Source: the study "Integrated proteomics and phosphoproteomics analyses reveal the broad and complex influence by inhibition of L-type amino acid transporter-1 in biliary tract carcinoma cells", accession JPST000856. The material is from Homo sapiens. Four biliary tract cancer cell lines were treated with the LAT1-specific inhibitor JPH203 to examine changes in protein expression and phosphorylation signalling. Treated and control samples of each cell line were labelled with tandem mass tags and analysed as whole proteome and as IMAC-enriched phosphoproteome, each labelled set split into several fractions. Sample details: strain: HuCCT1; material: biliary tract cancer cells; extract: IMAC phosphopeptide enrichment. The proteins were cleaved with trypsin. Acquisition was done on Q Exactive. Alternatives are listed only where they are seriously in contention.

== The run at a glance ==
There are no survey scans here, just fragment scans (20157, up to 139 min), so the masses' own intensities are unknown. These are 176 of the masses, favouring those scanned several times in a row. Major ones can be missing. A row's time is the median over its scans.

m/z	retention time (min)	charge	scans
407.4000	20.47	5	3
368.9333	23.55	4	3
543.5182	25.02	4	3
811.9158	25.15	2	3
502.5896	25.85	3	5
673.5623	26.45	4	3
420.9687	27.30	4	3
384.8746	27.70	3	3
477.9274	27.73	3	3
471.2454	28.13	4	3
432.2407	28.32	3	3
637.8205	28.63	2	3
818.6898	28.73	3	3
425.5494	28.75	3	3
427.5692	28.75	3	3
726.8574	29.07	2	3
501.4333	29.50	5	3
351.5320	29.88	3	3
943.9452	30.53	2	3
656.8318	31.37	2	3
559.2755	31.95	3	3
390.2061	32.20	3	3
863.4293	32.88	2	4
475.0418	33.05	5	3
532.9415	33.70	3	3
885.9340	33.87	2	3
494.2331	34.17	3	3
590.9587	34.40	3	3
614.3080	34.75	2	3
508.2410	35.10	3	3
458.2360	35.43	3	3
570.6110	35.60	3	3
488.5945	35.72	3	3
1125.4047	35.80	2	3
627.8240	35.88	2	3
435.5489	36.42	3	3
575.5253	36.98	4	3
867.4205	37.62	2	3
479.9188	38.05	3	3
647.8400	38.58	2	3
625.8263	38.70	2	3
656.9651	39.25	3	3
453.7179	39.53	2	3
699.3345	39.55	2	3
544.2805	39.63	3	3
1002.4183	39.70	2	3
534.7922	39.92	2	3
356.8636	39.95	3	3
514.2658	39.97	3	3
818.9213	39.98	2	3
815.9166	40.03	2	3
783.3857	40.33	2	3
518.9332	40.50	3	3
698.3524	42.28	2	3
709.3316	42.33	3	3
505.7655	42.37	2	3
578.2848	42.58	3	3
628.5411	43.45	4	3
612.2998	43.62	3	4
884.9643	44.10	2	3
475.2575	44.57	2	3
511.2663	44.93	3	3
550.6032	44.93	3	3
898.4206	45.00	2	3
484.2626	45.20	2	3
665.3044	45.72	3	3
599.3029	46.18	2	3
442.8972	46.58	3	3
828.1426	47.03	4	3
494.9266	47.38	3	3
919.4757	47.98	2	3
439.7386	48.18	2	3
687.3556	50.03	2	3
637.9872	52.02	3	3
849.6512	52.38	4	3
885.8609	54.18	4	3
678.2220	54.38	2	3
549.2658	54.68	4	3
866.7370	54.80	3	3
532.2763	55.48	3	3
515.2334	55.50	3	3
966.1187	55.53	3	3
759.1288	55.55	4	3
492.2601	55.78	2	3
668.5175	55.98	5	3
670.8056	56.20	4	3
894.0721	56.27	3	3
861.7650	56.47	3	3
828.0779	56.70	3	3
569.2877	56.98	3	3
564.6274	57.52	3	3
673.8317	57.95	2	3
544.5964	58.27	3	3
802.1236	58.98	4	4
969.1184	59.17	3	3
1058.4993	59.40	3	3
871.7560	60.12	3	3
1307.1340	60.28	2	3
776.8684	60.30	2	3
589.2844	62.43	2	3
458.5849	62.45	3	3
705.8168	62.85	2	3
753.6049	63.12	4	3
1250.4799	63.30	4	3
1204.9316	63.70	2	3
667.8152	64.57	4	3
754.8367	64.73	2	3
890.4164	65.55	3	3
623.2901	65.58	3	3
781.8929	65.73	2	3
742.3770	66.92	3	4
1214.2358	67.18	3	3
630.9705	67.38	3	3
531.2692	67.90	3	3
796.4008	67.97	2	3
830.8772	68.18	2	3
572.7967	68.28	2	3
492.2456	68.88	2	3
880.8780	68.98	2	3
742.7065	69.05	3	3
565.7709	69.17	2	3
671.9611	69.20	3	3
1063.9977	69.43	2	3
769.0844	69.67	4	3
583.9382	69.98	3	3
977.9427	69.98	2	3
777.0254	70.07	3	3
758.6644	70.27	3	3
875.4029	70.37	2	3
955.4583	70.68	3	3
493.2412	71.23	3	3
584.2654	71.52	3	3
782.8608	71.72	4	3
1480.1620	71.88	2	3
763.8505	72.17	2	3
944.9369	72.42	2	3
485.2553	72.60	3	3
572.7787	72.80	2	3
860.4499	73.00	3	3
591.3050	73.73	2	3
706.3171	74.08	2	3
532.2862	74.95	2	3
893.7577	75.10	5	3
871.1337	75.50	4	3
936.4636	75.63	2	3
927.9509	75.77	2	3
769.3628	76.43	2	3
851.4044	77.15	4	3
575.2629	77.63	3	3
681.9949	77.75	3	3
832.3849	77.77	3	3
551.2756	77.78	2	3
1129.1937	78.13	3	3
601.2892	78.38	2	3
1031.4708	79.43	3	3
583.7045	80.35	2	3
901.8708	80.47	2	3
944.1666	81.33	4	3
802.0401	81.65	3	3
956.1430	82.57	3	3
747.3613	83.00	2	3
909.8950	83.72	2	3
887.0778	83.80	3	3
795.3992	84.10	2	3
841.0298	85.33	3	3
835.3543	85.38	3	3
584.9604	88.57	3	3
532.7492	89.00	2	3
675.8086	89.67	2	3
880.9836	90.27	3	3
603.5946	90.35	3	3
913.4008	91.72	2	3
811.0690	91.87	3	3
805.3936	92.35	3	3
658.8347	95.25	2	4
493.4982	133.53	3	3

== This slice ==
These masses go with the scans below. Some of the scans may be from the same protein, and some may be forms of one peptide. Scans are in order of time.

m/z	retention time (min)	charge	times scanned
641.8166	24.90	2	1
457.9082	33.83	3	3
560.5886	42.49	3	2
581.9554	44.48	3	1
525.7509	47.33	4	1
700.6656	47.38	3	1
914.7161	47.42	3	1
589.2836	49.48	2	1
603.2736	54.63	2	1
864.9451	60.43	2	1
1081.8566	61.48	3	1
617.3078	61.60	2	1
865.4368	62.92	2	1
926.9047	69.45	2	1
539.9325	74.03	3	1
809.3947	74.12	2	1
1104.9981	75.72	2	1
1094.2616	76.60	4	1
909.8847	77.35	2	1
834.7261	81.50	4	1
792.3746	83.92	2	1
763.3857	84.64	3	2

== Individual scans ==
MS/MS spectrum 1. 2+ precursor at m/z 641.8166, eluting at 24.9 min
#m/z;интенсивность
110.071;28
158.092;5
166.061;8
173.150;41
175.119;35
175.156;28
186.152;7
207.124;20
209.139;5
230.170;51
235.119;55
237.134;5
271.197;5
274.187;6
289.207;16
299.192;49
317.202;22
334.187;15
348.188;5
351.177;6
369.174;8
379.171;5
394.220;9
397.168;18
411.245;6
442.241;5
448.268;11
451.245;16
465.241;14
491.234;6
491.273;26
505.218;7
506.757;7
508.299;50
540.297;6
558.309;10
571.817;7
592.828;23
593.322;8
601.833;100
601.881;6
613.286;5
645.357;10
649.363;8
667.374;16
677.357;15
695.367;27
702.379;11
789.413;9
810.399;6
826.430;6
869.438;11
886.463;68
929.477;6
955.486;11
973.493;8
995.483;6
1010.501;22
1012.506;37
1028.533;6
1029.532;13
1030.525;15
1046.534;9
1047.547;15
Candidate: [TMT6plex]-S[Phospho]PSGHPHVR
Confidence in the match: 0.99
Not ruled out: none found
Protein: Palladin (PALLD, Q8WX93)
Peak assignments:
110.071 immonium H
158.092 y1-NH3
175.119 y1
230.170 intact tag
274.187 y2
334.187 int PHV
369.174 a1
379.171 int PSGH
394.220 y3-NH3
397.168 b1
411.245 y3
491.273 y4-NH3
508.299 y4
540.297 b4-H3PO4
592.828 precursor-H3PO4²⁺
613.286 int PSGHPH
645.357 y5
677.357 b5-H3PO4
702.379 y6
789.413 y7
869.438 y8-NH3
886.463 y8

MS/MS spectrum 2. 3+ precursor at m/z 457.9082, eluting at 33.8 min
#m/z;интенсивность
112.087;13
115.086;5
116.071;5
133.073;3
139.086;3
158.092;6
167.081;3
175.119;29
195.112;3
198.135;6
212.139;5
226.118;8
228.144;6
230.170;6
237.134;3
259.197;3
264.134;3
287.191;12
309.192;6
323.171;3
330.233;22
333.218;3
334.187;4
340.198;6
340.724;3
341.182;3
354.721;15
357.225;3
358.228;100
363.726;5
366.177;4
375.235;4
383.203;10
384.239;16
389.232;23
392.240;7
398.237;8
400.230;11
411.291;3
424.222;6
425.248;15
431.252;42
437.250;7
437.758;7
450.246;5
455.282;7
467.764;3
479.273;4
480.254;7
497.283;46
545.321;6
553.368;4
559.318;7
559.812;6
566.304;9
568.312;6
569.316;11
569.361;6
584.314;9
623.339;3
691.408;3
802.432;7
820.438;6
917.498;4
Candidate: no confident match

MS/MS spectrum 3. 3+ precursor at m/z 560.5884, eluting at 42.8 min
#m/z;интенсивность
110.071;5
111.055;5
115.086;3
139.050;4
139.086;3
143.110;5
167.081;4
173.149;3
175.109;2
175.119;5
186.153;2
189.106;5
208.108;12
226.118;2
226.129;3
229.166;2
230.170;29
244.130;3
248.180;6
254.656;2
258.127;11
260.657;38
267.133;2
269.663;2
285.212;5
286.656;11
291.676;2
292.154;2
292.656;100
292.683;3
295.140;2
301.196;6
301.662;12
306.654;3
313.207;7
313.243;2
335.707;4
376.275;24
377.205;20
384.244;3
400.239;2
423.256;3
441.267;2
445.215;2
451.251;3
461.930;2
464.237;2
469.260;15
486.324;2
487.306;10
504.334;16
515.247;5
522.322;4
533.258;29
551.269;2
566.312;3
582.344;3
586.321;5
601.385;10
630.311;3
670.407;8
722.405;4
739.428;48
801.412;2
Candidate: [TMT6plex]-M[Oxidation]SS[Phospho]PPSS[Phospho]PQK[TMT6plex]
Confidence in the match: 0.65
Not ruled out: [TMT6plex]-M[Oxidation]SSPPS[Phospho]S[Phospho]PQK[TMT6plex], probability 0.30
The peaks do not settle the modification site.
Protein: Fibronectin type-III domain-containing protein 3A (FNDC3A, Q9Y2H6)
Peak assignments for the first candidate:
230.170 intact tag
292.683 y3-NH3²⁺
301.196 y3²⁺
335.707 y4-H3PO4²⁺
376.275 y1
377.205 b1
400.239 b2-CH4SO
464.237 b2
486.324 y2-H2O
487.306 y2-NH3
504.334 y2
533.258 b3-H3PO4
601.385 y3
630.311 b4-H3PO4
670.407 y4-H3PO4

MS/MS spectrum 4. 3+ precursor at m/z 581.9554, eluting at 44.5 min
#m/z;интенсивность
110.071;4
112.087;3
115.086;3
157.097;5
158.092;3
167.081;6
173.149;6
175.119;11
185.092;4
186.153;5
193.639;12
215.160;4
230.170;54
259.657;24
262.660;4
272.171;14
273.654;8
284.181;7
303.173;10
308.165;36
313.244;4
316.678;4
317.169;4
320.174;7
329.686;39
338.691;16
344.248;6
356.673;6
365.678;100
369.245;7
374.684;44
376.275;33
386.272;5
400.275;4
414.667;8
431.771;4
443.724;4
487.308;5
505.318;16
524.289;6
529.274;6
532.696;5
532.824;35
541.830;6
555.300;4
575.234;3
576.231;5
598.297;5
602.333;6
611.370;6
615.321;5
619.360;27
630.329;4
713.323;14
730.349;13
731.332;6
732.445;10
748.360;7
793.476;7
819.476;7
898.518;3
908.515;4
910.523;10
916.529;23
Candidate: [TMT6plex]-RC[Carbamidomethyl]S[Phospho]DPSLNEK[TMT6plex]
Confidence in the match: 0.99
Not ruled out: none found
Protein: Phosphatidylinositol-3,5-bisphosphate 3-phosphatase MTMR3 (MTMR3, Q13615)
Peak assignments:
112.087 immonium R-NH3
157.097 int PS-CO
167.081 int PS-H2O
185.092 int PS
193.639 b1²⁺
230.170 intact tag
273.654 b2²⁺
308.165 b3-H3PO4²⁺
365.678 b4-H3PO4²⁺
376.275 y1
386.272 b1
414.667 b4²⁺
487.308 y2-H2O
505.318 y2
529.274 b2-NH3
602.333 y3-NH3
615.321 b3-H3PO4
619.360 y3
730.349 b4-H3PO4
732.445 y4
819.476 y5
898.518 y6-H2O
916.529 y6

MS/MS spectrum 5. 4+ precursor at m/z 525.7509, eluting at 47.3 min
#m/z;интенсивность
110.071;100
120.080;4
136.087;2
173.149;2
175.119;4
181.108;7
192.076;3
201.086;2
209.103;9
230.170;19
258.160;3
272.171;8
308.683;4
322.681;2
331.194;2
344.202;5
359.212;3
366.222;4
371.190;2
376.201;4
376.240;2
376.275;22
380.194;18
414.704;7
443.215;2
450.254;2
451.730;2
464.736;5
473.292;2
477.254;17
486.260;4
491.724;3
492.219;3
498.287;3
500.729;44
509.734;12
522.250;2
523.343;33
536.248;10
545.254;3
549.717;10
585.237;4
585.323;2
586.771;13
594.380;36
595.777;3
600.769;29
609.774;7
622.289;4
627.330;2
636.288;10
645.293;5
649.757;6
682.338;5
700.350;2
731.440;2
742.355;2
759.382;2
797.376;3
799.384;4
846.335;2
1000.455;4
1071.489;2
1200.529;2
Candidate: [TMT6plex]-EREDS[Phospho]GDAEAHAFK[TMT6plex]
Confidence in the match: 0.99
Not ruled out: none found
Protein: Bromodomain-containing protein 7 (BRD7, Q9NPI1)
Peak assignments:
110.071 immonium H
120.080 immonium F
181.108 int AH-CO
201.086 int AE
209.103 int AH
230.170 intact tag
258.160 b2²⁺
322.681 b3²⁺
359.212 b1
366.222 y4²⁺
371.190 b4-H2O²⁺
376.275 y1
380.194 b4²⁺
414.704 b5-H3PO4²⁺
443.215 b6-H3PO4²⁺
498.287 b2-NH3
500.729 b7-H3PO4²⁺
523.343 y2
536.248 b8-H3PO4²⁺
549.717 b7²⁺
585.237 b8²⁺
594.380 y3
600.769 b9-H3PO4²⁺
627.330 b3-NH3
636.288 b10-H3PO4²⁺
649.757 b9²⁺
731.440 y4
742.355 b4-NH3
759.382 b4
1000.455 b7-H3PO4
1071.489 b8-H3PO4
1200.529 b9-H3PO4

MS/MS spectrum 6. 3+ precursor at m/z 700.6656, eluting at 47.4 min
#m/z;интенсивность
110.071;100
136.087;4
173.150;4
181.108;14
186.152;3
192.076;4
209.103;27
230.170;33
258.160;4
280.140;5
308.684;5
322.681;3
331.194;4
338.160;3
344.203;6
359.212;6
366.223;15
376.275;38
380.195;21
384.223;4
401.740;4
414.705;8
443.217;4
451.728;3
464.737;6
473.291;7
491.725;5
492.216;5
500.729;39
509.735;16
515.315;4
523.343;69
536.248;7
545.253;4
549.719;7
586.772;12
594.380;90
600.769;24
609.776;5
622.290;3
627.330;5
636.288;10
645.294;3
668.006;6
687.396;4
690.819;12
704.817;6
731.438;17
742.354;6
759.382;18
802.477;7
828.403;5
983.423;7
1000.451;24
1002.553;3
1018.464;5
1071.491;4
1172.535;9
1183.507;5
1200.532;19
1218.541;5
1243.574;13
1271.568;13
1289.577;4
Same neutral mass as scan 5, at another charge and at about the same time. The peaks in common include that scan's b4, b4²⁺, b7²⁺, y1, y2, y3, y4 and y4²⁺.
Candidate: [TMT6plex]-EREDS[Phospho]GDAEAHAFK[TMT6plex]
Confidence in the match: 0.99
Not ruled out: none found
Protein: Bromodomain-containing protein 7 (BRD7, Q9NPI1)
Peak assignments:
110.071 immonium H
181.108 int AH-CO
209.103 int AH
230.170 intact tag
258.160 b2²⁺
280.140 int AHA
322.681 b3²⁺
359.212 b1
366.223 y4²⁺
376.275 y1
380.195 b4²⁺
401.740 y5²⁺
414.705 b5-H3PO4²⁺
443.217 b6-H3PO4²⁺
500.729 b7-H3PO4²⁺
515.315 b2
523.343 y2
536.248 b8-H3PO4²⁺
549.719 b7²⁺
594.380 y3
600.769 b9-H3PO4²⁺
627.330 b3-NH3
636.288 b10-H3PO4²⁺
668.006 precursor-H3PO4³⁺
704.817 b11-H3PO4²⁺
731.438 y4
742.354 b4-NH3
759.382 b4
802.477 y5
828.403 b5-H3PO4
1000.451 b7-H3PO4
1002.553 y7
1071.491 b8-H3PO4
1200.532 b9-H3PO4
1271.568 b10-H3PO4

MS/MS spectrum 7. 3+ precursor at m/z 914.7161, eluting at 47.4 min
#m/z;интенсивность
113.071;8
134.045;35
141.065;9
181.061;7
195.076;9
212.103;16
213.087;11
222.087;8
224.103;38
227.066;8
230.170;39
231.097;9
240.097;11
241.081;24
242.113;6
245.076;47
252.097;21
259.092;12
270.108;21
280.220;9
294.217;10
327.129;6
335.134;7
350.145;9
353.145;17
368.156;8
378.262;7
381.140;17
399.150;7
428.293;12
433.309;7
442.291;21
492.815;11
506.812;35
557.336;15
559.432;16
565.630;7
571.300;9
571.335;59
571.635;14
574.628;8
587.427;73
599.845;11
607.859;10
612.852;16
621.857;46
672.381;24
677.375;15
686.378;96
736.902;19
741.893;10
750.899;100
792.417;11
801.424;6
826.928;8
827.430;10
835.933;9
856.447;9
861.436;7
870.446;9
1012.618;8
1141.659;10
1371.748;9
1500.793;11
Candidate: [TMT6plex]-K[TMT6plex]PAQEETEETS[Phospho]SQES[Phospho]AEED
Confidence in the match: 0.35
Not ruled out: [TMT6plex]-K[TMT6plex]PAQEETEET[Phospho]SSQES[Phospho]AEED, probability 0.30; [TMT6plex]-K[TMT6plex]PAQEETEETSS[Phospho]QES[Phospho]AEED, probability 0.10; [TMT6plex]-K[TMT6plex]PAQEETEETS[Phospho]S[Phospho]QESAEED, probability 0.10
The peaks do not settle the modification site.
Protein: High mobility group protein HMGI-C (HMGA2, P52926)
Peak assignments for the first candidate:
134.045 y1
213.087 int ET-H2O
230.170 intact tag
231.097 int ET
241.081 int EE-H2O
245.076 y2-H2O
259.092 int EE
294.217 b1²⁺
378.262 b3²⁺
442.291 b4²⁺
506.812 b5²⁺
559.432 a1
571.335 b6²⁺
587.427 b1
612.852 b7-H2O²⁺
621.857 b7²⁺
677.375 b8-H2O²⁺
686.378 b8²⁺
741.893 b9-H2O²⁺
750.899 b9²⁺
792.417 b10-H2O²⁺
801.424 b10²⁺
835.933 b11-H3PO4²⁺
1012.618 b5
1141.659 b6
1371.748 b8
1500.793 b9

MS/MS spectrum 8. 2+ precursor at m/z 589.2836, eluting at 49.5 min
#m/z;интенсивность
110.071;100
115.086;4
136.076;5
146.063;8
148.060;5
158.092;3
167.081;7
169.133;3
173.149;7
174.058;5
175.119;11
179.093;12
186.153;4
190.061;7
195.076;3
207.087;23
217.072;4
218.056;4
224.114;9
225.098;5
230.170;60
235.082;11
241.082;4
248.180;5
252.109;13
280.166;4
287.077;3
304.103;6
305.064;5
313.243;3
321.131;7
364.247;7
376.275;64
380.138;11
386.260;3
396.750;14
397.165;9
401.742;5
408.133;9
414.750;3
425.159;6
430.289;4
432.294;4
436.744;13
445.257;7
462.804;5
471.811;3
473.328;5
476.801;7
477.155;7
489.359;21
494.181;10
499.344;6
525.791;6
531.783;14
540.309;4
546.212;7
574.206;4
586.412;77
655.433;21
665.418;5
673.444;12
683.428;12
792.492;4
Candidate: [Acetyl]-MNHS[Phospho]PLK[TMT6plex]
Confidence in the match: 0.99
Not ruled out: none found
Protein: Plakophilin-1 (PKP1, Q13835)
Peak assignments:
110.071 immonium H
146.063 a1
174.058 b1
224.114 int NH-CO
230.170 intact tag
252.109 int NH
305.064 int HS[Phospho]
376.275 y1
396.750 y5-H3PO4²⁺
397.165 a3
408.133 b3-NH3
425.159 b3
489.359 y2
494.181 b4-H3PO4
586.412 y3
655.433 y4-H3PO4
792.492 y5-H3PO4

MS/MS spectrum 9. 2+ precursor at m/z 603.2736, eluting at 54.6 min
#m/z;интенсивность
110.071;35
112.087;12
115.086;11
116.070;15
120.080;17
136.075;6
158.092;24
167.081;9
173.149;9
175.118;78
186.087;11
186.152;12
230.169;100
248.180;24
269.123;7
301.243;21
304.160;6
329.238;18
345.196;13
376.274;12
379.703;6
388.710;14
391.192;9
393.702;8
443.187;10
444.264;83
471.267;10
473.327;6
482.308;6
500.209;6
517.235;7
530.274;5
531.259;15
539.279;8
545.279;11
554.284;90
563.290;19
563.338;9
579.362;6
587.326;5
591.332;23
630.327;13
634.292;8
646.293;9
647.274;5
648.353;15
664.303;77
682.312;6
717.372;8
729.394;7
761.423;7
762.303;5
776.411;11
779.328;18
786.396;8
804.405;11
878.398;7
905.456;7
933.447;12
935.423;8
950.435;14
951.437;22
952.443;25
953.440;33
Candidate: [TMT6plex]-VDFGS[Phospho]SER
Confidence in the match: 0.85
Not ruled out: [TMT6plex]-VDFGSS[Phospho]ER, probability 0.15
The peaks do not settle the modification site.
Protein: Rho GTPase-activating protein 27 (ARHGAP27, Q6ZUM4)
Peak assignments for the first candidate:
112.087 immonium R-NH3
120.080 immonium F
158.092 y1-NH3
175.118 y1
230.169 intact tag
301.243 a1
304.160 y2
329.238 b1
391.192 y3
444.264 b2
517.235 y5-H3PO4
554.284 precursor-H3PO4²⁺
563.338 a3
591.332 b3
648.353 b4
664.303 y6-H3PO4
717.372 b5-H3PO4
779.328 y7-H3PO4
804.405 b6-H3PO4
933.447 b7-H3PO4

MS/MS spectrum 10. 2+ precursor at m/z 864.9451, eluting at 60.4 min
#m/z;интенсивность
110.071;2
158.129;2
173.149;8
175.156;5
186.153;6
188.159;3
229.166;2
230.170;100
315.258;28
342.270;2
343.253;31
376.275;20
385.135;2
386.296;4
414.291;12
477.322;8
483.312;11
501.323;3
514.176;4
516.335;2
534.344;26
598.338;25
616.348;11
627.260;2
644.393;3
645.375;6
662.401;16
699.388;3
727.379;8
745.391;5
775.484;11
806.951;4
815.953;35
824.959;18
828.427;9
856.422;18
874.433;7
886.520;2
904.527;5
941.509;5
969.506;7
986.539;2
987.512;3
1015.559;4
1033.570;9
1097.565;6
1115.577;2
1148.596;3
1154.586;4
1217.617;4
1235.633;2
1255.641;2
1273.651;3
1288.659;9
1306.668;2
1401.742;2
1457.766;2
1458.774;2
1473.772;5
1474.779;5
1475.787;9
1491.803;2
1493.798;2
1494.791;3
Candidate: [TMT6plex]-IAS[Phospho]DEEIQGTK[TMT6plex]
Confidence in the match: 0.99
Not ruled out: none found
Protein: Palladin (PALLD, Q8WX93)
Peak assignments:
230.170 intact tag
315.258 a1
343.253 b1
376.275 y1
386.296 a2
414.291 b2
477.322 y2
483.312 b3-H3PO4
516.335 y3-H2O
534.344 y3
598.338 b4-H3PO4
644.393 y4-H2O
645.375 y4-NH3
662.401 y4
727.379 b5-H3PO4
775.484 y5
815.953 precursor-H3PO4²⁺
856.422 precursor-NH3²⁺
886.520 y6-H2O
904.527 y6
969.506 b7-H3PO4
1015.559 y7-H2O
1033.570 y7
1097.565 b8-H3PO4
1148.596 y8
1154.586 b9-H3PO4
1217.617 y9-H3PO4
1255.641 b10-H3PO4
1288.659 y10-H3PO4

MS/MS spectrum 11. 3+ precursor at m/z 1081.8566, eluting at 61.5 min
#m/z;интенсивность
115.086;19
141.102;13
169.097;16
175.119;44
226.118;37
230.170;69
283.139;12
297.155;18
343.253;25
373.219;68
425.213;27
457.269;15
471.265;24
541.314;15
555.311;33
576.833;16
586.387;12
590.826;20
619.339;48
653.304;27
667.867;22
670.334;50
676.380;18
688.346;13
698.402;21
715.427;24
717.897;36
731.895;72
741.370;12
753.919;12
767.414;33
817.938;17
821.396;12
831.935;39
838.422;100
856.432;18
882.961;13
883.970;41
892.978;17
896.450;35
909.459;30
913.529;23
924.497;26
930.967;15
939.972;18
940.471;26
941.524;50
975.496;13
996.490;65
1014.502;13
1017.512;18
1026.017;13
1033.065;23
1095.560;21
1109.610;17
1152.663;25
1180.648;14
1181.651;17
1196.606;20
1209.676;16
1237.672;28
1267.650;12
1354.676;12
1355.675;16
Candidate: [TMT6plex]-ISREPEPAAGPQAEESATVSAPAPMS[Phospho]PTR
Confidence in the match: 0.99
Not ruled out: none found
Protein: Sodium channel modifier 1 (SCNM1, Q9BWG6)
Peak assignments:
141.102 int PA-CO
169.097 int PA
175.119 y1
226.118 int PQ
230.170 intact tag
283.139 int GPQ
297.155 int PQA
343.253 b1
373.219 y3
471.265 b6²⁺
555.311 b8²⁺
586.387 b3
590.826 b9²⁺
619.339 b10²⁺
667.867 b11²⁺
670.334 y6-H3PO4
698.402 b4-NH3
715.427 b4
731.895 b12²⁺
741.370 y7-H3PO4
767.414 b13²⁺
831.935 b14²⁺
838.422 y8-H3PO4
896.450 b15²⁺
909.459 y9-H3PO4
913.529 a6
924.497 b6-NH3
930.967 b16-H2O²⁺
939.972 b16²⁺
940.471 b16²⁺ M+1
941.524 b6
975.496 b17²⁺
996.490 y10-H3PO4
1026.017 b18²⁺
1095.560 y11-H3PO4
1109.610 b8
1152.663 a9
1180.648 b9
1181.651 b9 M+1
1196.606 y12-H3PO4
1209.676 a10
1237.672 b10
1267.650 y13-H3PO4
1354.676 y14-H3PO4
1355.675 y14-H3PO4 M+1

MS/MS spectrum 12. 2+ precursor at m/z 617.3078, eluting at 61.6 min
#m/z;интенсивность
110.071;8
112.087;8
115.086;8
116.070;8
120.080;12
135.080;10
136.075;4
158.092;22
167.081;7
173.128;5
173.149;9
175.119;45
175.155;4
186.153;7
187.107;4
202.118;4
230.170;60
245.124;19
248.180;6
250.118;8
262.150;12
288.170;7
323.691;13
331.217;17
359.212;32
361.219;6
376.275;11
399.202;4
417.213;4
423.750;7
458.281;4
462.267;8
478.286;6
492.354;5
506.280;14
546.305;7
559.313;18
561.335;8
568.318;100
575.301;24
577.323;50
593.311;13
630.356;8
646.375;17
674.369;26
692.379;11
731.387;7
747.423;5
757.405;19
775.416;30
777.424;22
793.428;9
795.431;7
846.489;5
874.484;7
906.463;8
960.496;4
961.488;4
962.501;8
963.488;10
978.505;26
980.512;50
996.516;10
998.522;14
Candidate: [TMT6plex]-EFS[Phospho]VTVSR
Confidence in the match: 0.75
Not ruled out: [TMT6plex]-EFSVT[Phospho]VSR, probability 0.25
The peaks do not settle the modification site.
Protein: Cytospin-B (SPECC1, Q5M775)
Peak assignments for the first candidate:
112.087 immonium R-NH3
120.080 immonium F
158.092 y1-NH3
175.119 y1
187.107 int VS
230.170 intact tag
245.124 y2-NH3
262.150 y2
331.217 a1
359.212 b1
361.219 y3
462.267 y4
478.286 a2
506.280 b2
561.335 y5
568.318 precursor-H3PO4²⁺
575.301 b3-H3PO4
630.356 y6-H3PO4
674.369 b4-H3PO4
775.416 b5-H3PO4
777.424 y7-H3PO4
874.484 b6-H3PO4

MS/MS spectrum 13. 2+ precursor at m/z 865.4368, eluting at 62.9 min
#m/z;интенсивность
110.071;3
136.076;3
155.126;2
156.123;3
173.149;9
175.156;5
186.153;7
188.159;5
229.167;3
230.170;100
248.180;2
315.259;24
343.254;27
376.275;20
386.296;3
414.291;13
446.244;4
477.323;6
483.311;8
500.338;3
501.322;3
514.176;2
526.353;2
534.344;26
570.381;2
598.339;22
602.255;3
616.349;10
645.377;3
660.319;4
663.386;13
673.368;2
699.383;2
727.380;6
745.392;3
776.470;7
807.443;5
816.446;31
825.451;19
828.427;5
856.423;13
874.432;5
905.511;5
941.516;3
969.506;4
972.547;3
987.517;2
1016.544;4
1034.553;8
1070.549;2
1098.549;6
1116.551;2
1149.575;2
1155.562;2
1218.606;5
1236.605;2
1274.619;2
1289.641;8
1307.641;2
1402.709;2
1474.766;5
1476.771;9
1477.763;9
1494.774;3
Relative to scan 10, the neutral mass is about 0.98 Da heavier. Recurring here: that scan's b1, b2 and y1.
Candidate: [TMT6plex]-IASDEEIQ[Deamidated]GT[Phospho]K[TMT6plex]
Confidence in the match: 0.90
Not ruled out: none found
Protein: Palladin (PALLD, Q8WX93)
Peak assignments:
230.170 intact tag
315.259 a1
343.254 b1
376.275 y1
386.296 a2
414.291 b2
483.311 b3-H2O
501.322 b3
598.339 b4-H2O
616.349 b4
645.377 y4-H3PO4
727.380 b5-H2O
745.392 b5
816.446 precursor-H3PO4²⁺
874.432 b6
969.506 b7-H2O
987.517 b7
1016.544 y7-H3PO4
1098.549 b8-H2O
1116.551 b8
1155.562 b9-H2O
1218.606 y9-H3PO4
1289.641 y10-H3PO4

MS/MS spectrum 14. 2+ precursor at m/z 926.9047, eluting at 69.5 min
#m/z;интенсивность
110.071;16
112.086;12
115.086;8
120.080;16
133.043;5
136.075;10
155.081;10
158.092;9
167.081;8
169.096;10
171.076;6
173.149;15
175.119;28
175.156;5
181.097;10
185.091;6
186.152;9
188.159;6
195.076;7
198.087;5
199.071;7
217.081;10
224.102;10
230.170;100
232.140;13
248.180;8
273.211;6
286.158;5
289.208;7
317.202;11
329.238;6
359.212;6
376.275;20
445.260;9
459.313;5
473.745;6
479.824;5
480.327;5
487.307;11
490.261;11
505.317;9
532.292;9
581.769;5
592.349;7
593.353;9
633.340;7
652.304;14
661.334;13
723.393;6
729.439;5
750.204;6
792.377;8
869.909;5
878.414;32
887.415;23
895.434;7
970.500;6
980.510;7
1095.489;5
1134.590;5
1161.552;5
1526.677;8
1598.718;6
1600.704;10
Candidate: [TMT6plex]-SQSEMS[Phospho]LEGFSEGR
Confidence in the match: 0.98
Not ruled out: none found
Protein: Diacylglycerol lipase-alpha (DAGLA, Q9Y4D2)
Peak assignments:
112.086 immonium R-NH3
120.080 immonium F
158.092 y1-NH3
175.119 y1
230.170 intact tag
232.140 y2
289.208 a1
317.202 b1
445.260 b2
532.292 b3
633.340 a4
652.304 y6
661.334 b4
792.377 b5

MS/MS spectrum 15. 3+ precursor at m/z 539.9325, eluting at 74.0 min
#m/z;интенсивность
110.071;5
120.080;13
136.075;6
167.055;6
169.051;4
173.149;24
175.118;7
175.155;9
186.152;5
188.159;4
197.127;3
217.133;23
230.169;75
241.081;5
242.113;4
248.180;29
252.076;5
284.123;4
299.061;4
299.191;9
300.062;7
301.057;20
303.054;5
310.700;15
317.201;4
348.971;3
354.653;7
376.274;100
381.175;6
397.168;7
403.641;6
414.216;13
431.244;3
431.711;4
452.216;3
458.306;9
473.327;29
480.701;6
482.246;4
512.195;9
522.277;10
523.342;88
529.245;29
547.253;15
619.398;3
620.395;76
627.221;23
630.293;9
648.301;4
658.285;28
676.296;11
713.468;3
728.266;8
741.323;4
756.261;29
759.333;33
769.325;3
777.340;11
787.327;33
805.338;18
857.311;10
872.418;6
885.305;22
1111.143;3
Candidate: [TMT6plex]-S[Phospho]DDEEIPFK[TMT6plex]
Confidence in the match: 0.99
Not ruled out: none found
Protein: E3 ubiquitin-protein ligase RNF113A (RNF113A, O15541)
Peak assignments:
120.080 immonium F
230.169 intact tag
310.700 y3²⁺
376.274 y1
397.168 b1
414.216 b2-H3PO4
512.195 b2
523.342 y2
529.245 b3-H3PO4
620.395 y3
627.221 b3
658.285 b4-H3PO4
728.266 a4
756.261 b4
787.327 b5-H3PO4
857.311 a5
885.305 b5

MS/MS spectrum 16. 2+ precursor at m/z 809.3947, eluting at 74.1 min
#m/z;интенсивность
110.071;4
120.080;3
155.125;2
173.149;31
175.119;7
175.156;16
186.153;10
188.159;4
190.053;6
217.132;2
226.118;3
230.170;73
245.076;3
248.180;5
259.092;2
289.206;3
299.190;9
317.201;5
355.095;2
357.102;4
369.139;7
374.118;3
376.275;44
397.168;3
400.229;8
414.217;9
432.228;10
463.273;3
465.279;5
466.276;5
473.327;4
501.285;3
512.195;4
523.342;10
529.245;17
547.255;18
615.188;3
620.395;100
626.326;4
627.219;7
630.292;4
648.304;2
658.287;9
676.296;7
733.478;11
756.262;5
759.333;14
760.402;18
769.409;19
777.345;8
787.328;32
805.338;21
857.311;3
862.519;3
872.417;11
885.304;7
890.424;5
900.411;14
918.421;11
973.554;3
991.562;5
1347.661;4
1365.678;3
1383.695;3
The same neutral mass as scan 15, at another charge and at about the same time. Shared peaks include that scan's b1, b2, b3, b4, b5, y1, y2 and y3.
Candidate: [TMT6plex]-S[Phospho]DDEEIPFK[TMT6plex]
Confidence in the match: 0.99
Not ruled out: none found
Protein: E3 ubiquitin-protein ligase RNF113A (RNF113A, O15541)
Peak assignments:
120.080 immonium F
230.170 intact tag
245.076 int DE
259.092 int EE
374.118 int DEE
376.275 y1
397.168 b1
414.217 b2-H3PO4
512.195 b2
523.342 y2
529.245 b3-H3PO4
620.395 y3
627.219 b3
658.287 b4-H3PO4
733.478 y4
756.262 b4
760.402 precursor-H3PO4²⁺
787.328 b5-H3PO4
857.311 a5
862.519 y5
885.304 b5
900.411 b6-H3PO4
973.554 y6-H2O
991.562 y6

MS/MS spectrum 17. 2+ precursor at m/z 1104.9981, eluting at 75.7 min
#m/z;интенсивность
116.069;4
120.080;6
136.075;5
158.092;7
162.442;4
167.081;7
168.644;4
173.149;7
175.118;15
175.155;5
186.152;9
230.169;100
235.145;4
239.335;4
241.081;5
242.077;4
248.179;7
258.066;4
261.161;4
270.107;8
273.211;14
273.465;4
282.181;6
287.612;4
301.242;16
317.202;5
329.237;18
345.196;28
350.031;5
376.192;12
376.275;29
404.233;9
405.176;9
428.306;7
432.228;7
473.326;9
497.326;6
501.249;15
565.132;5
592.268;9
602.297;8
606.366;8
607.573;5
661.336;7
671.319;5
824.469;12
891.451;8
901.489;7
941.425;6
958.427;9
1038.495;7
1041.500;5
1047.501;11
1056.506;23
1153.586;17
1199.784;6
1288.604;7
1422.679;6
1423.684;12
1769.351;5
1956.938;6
Candidate: [TMT6plex]-DSSTS[Phospho]PGDYVLSVSENSR
Confidence in the match: 0.40
Not ruled out: [TMT6plex]-DSS[Phospho]TSPGDYVLSVSENSR, probability 0.30; [TMT6plex]-DSST[Phospho]SPGDYVLSVSENSR, probability 0.15
The peaks do not settle the modification site.
Protein: Adapter molecule crk (CRK, P46108)
Peak assignments for the first candidate:
136.075 immonium Y
158.092 y1-NH3
175.118 y1
230.169 intact tag
270.107 int PGD
317.202 a1
345.196 b1
376.192 y3
404.233 a2
432.228 b2
501.249 b3-H2O
592.268 y5
602.297 b4-H2O
891.451 y8
958.427 b8-H3PO4
1153.586 y10
1422.679 y13

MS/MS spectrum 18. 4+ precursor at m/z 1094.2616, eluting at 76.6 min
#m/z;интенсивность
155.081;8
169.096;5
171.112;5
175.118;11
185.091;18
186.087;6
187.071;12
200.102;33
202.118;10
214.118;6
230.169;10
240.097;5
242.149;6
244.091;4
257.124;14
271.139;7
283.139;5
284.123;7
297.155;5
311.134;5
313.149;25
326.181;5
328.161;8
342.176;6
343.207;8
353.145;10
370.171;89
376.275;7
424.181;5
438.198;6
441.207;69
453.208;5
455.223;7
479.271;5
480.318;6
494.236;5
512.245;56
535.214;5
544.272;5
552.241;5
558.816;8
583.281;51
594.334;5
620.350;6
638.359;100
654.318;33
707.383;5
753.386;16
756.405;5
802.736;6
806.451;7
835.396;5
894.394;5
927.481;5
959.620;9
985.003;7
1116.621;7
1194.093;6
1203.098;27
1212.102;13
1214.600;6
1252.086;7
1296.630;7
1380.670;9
Candidate: unassigned

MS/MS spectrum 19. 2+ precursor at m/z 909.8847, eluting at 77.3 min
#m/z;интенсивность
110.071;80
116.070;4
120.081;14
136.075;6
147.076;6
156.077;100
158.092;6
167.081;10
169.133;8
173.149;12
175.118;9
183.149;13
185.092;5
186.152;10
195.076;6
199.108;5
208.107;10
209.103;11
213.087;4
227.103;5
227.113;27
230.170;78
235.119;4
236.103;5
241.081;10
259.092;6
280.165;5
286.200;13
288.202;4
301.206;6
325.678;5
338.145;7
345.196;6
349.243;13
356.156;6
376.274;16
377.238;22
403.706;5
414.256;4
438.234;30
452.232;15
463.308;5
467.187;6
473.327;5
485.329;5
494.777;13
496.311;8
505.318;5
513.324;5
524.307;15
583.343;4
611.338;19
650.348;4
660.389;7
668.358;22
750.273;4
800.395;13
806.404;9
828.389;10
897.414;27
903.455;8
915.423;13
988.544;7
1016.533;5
Candidate: [TMT6plex]-FFSGC[Carbamidomethyl]S[Phospho]PIEEEAH
Confidence in the match: 0.99
Not ruled out: none found
Protein: Chromosome-associated kinesin KIF4A (KIF4A, O95239) (or a close relative)
Peak assignments:
110.071 immonium H
120.081 immonium F
156.077 y1
209.103 y2-H2O
227.113 y2
230.170 intact tag
241.081 int EE-H2O
259.092 int EE
338.145 y3-H2O
349.243 a1
356.156 y3
377.238 b1
467.187 y4-H2O
496.311 a2
524.307 b2
583.343 a3
611.338 b3
650.348 b4-H2O
668.358 b4
800.395 a5
828.389 b5
897.414 b6-H3PO4

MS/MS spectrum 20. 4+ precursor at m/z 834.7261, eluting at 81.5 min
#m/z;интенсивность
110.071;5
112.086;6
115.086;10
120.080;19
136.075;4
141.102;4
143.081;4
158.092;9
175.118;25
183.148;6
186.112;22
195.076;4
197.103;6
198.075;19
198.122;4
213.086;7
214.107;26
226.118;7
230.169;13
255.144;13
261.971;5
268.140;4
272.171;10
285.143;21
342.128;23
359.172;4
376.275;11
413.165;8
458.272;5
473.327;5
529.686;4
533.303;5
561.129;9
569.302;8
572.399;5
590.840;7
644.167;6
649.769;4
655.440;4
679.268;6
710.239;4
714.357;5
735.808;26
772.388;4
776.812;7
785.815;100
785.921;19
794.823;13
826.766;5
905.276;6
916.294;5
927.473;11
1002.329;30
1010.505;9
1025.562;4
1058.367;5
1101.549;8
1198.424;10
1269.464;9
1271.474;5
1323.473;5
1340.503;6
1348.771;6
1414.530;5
Candidate: no peptide assigned

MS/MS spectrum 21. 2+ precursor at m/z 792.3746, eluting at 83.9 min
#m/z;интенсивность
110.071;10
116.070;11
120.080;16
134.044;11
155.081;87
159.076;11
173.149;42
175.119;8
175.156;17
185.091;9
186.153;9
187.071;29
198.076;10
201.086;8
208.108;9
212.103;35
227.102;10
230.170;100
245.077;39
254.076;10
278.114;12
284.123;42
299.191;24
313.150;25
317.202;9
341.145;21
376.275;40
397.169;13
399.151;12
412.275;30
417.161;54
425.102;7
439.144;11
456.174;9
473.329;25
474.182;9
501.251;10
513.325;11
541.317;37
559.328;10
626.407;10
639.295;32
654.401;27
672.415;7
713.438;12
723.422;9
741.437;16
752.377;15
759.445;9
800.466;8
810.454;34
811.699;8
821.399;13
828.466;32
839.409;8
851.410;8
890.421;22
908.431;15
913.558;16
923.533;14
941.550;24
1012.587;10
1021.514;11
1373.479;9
Candidate: [TMT6plex]-S[Phospho]LELSSLAGPGED
Confidence in the match: 0.99
Not ruled out: none found
Protein: Phosphatidylinositol-3,5-bisphosphate 3-phosphatase MTMR3 (MTMR3, Q13615)
Peak assignments:
134.044 y1
212.103 int GPG
230.170 intact tag
245.077 y2-H2O
284.123 int PGE
341.145 int GPGE
397.169 b1
399.151 y4-H2O
412.275 b2-H3PO4
417.161 y4
456.174 y5-H2O
474.182 y5
541.317 b3-H3PO4
639.295 b3
654.401 b4-H3PO4
741.437 b5-H3PO4
752.377 b4
821.399 b5-H2O
828.466 b6-H3PO4
839.409 b5
908.431 b6-H2O
941.550 b7-H3PO4
1012.587 b8-H3PO4
1021.514 b7-H2O

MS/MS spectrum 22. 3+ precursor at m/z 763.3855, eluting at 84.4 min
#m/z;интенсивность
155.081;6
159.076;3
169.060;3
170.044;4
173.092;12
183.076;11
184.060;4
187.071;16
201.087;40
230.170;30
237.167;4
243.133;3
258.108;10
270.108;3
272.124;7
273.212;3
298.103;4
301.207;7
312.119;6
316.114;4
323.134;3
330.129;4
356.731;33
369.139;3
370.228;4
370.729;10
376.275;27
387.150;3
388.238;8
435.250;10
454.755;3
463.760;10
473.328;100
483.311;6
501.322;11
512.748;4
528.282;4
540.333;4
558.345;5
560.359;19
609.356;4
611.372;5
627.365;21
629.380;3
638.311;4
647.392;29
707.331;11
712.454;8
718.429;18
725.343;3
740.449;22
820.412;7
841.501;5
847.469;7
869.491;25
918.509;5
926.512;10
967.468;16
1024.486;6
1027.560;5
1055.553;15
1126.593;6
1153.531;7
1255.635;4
Candidate: unassigned

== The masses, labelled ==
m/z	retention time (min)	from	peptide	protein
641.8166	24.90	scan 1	[TMT6plex]-S[Phospho]PSGHPHVR	PALLD
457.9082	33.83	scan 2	unlabelled	-
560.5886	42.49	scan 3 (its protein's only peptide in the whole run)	[TMT6plex]-M[Oxidation]SS[Phospho]PPSS[Phospho]PQK[TMT6plex] (site uncertain)	FNDC3A (rests on one peptide)
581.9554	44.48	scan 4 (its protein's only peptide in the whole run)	[TMT6plex]-RC[Carbamidomethyl]S[Phospho]DPSLNEK[TMT6plex]	MTMR3 (rests on one peptide)
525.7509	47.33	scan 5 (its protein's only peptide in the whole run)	[TMT6plex]-EREDS[Phospho]GDAEAHAFK[TMT6plex]	BRD7 (rests on one peptide)
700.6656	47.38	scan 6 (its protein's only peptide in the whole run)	[TMT6plex]-EREDS[Phospho]GDAEAHAFK[TMT6plex]	BRD7 (rests on one peptide)
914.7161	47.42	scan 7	[TMT6plex]-K[TMT6plex]PAQEETEETS[Phospho]SQES[Phospho]AEED (site uncertain)	HMGA2
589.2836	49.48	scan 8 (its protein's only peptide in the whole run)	[Acetyl]-MNHS[Phospho]PLK[TMT6plex]	PKP1 (rests on one peptide)
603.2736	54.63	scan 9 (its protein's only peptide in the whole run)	[TMT6plex]-VDFGS[Phospho]SER (site uncertain)	ARHGAP27 (rests on one peptide)
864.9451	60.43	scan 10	[TMT6plex]-IAS[Phospho]DEEIQGTK[TMT6plex]	PALLD
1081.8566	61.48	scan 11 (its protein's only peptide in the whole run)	[TMT6plex]-ISREPEPAAGPQAEESATVSAPAPMS[Phospho]PTR	SCNM1 (rests on one peptide)
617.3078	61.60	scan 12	[TMT6plex]-EFS[Phospho]VTVSR (site uncertain)	SPECC1
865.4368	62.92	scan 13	[TMT6plex]-IASDEEIQ[Deamidated]GT[Phospho]K[TMT6plex]	PALLD
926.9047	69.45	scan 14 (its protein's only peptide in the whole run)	[TMT6plex]-SQSEMS[Phospho]LEGFSEGR	DAGLA (rests on one peptide)
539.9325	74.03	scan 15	[TMT6plex]-S[Phospho]DDEEIPFK[TMT6plex]	RNF113A
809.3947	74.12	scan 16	[TMT6plex]-S[Phospho]DDEEIPFK[TMT6plex]	RNF113A
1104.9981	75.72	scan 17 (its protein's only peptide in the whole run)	[TMT6plex]-DSSTS[Phospho]PGDYVLSVSENSR (site uncertain)	CRK (rests on one peptide)
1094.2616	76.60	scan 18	unlabelled	-
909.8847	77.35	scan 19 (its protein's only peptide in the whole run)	[TMT6plex]-FFSGC[Carbamidomethyl]S[Phospho]PIEEEAH	KIF4A (or a close relative) (rests on one peptide)
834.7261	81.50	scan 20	unlabelled	-
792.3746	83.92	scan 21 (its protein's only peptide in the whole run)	[TMT6plex]-S[Phospho]LELSSLAGPGED	MTMR3 (rests on one peptide)
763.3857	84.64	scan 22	unlabelled	-

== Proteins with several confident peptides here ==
- Scans 1, 10 and 13: 2 peptides of Palladin (PALLD, Q8WX93). These scans cover residues 891-901 and 1104-1112 of its 1383 residues.
- Scans 4 and 21: 2 peptides of Phosphatidylinositol-3,5-bisphosphate 3-phosphatase MTMR3 (MTMR3, Q13615). These scans cover residues 631-640 and 647-659 of its 1198 residues.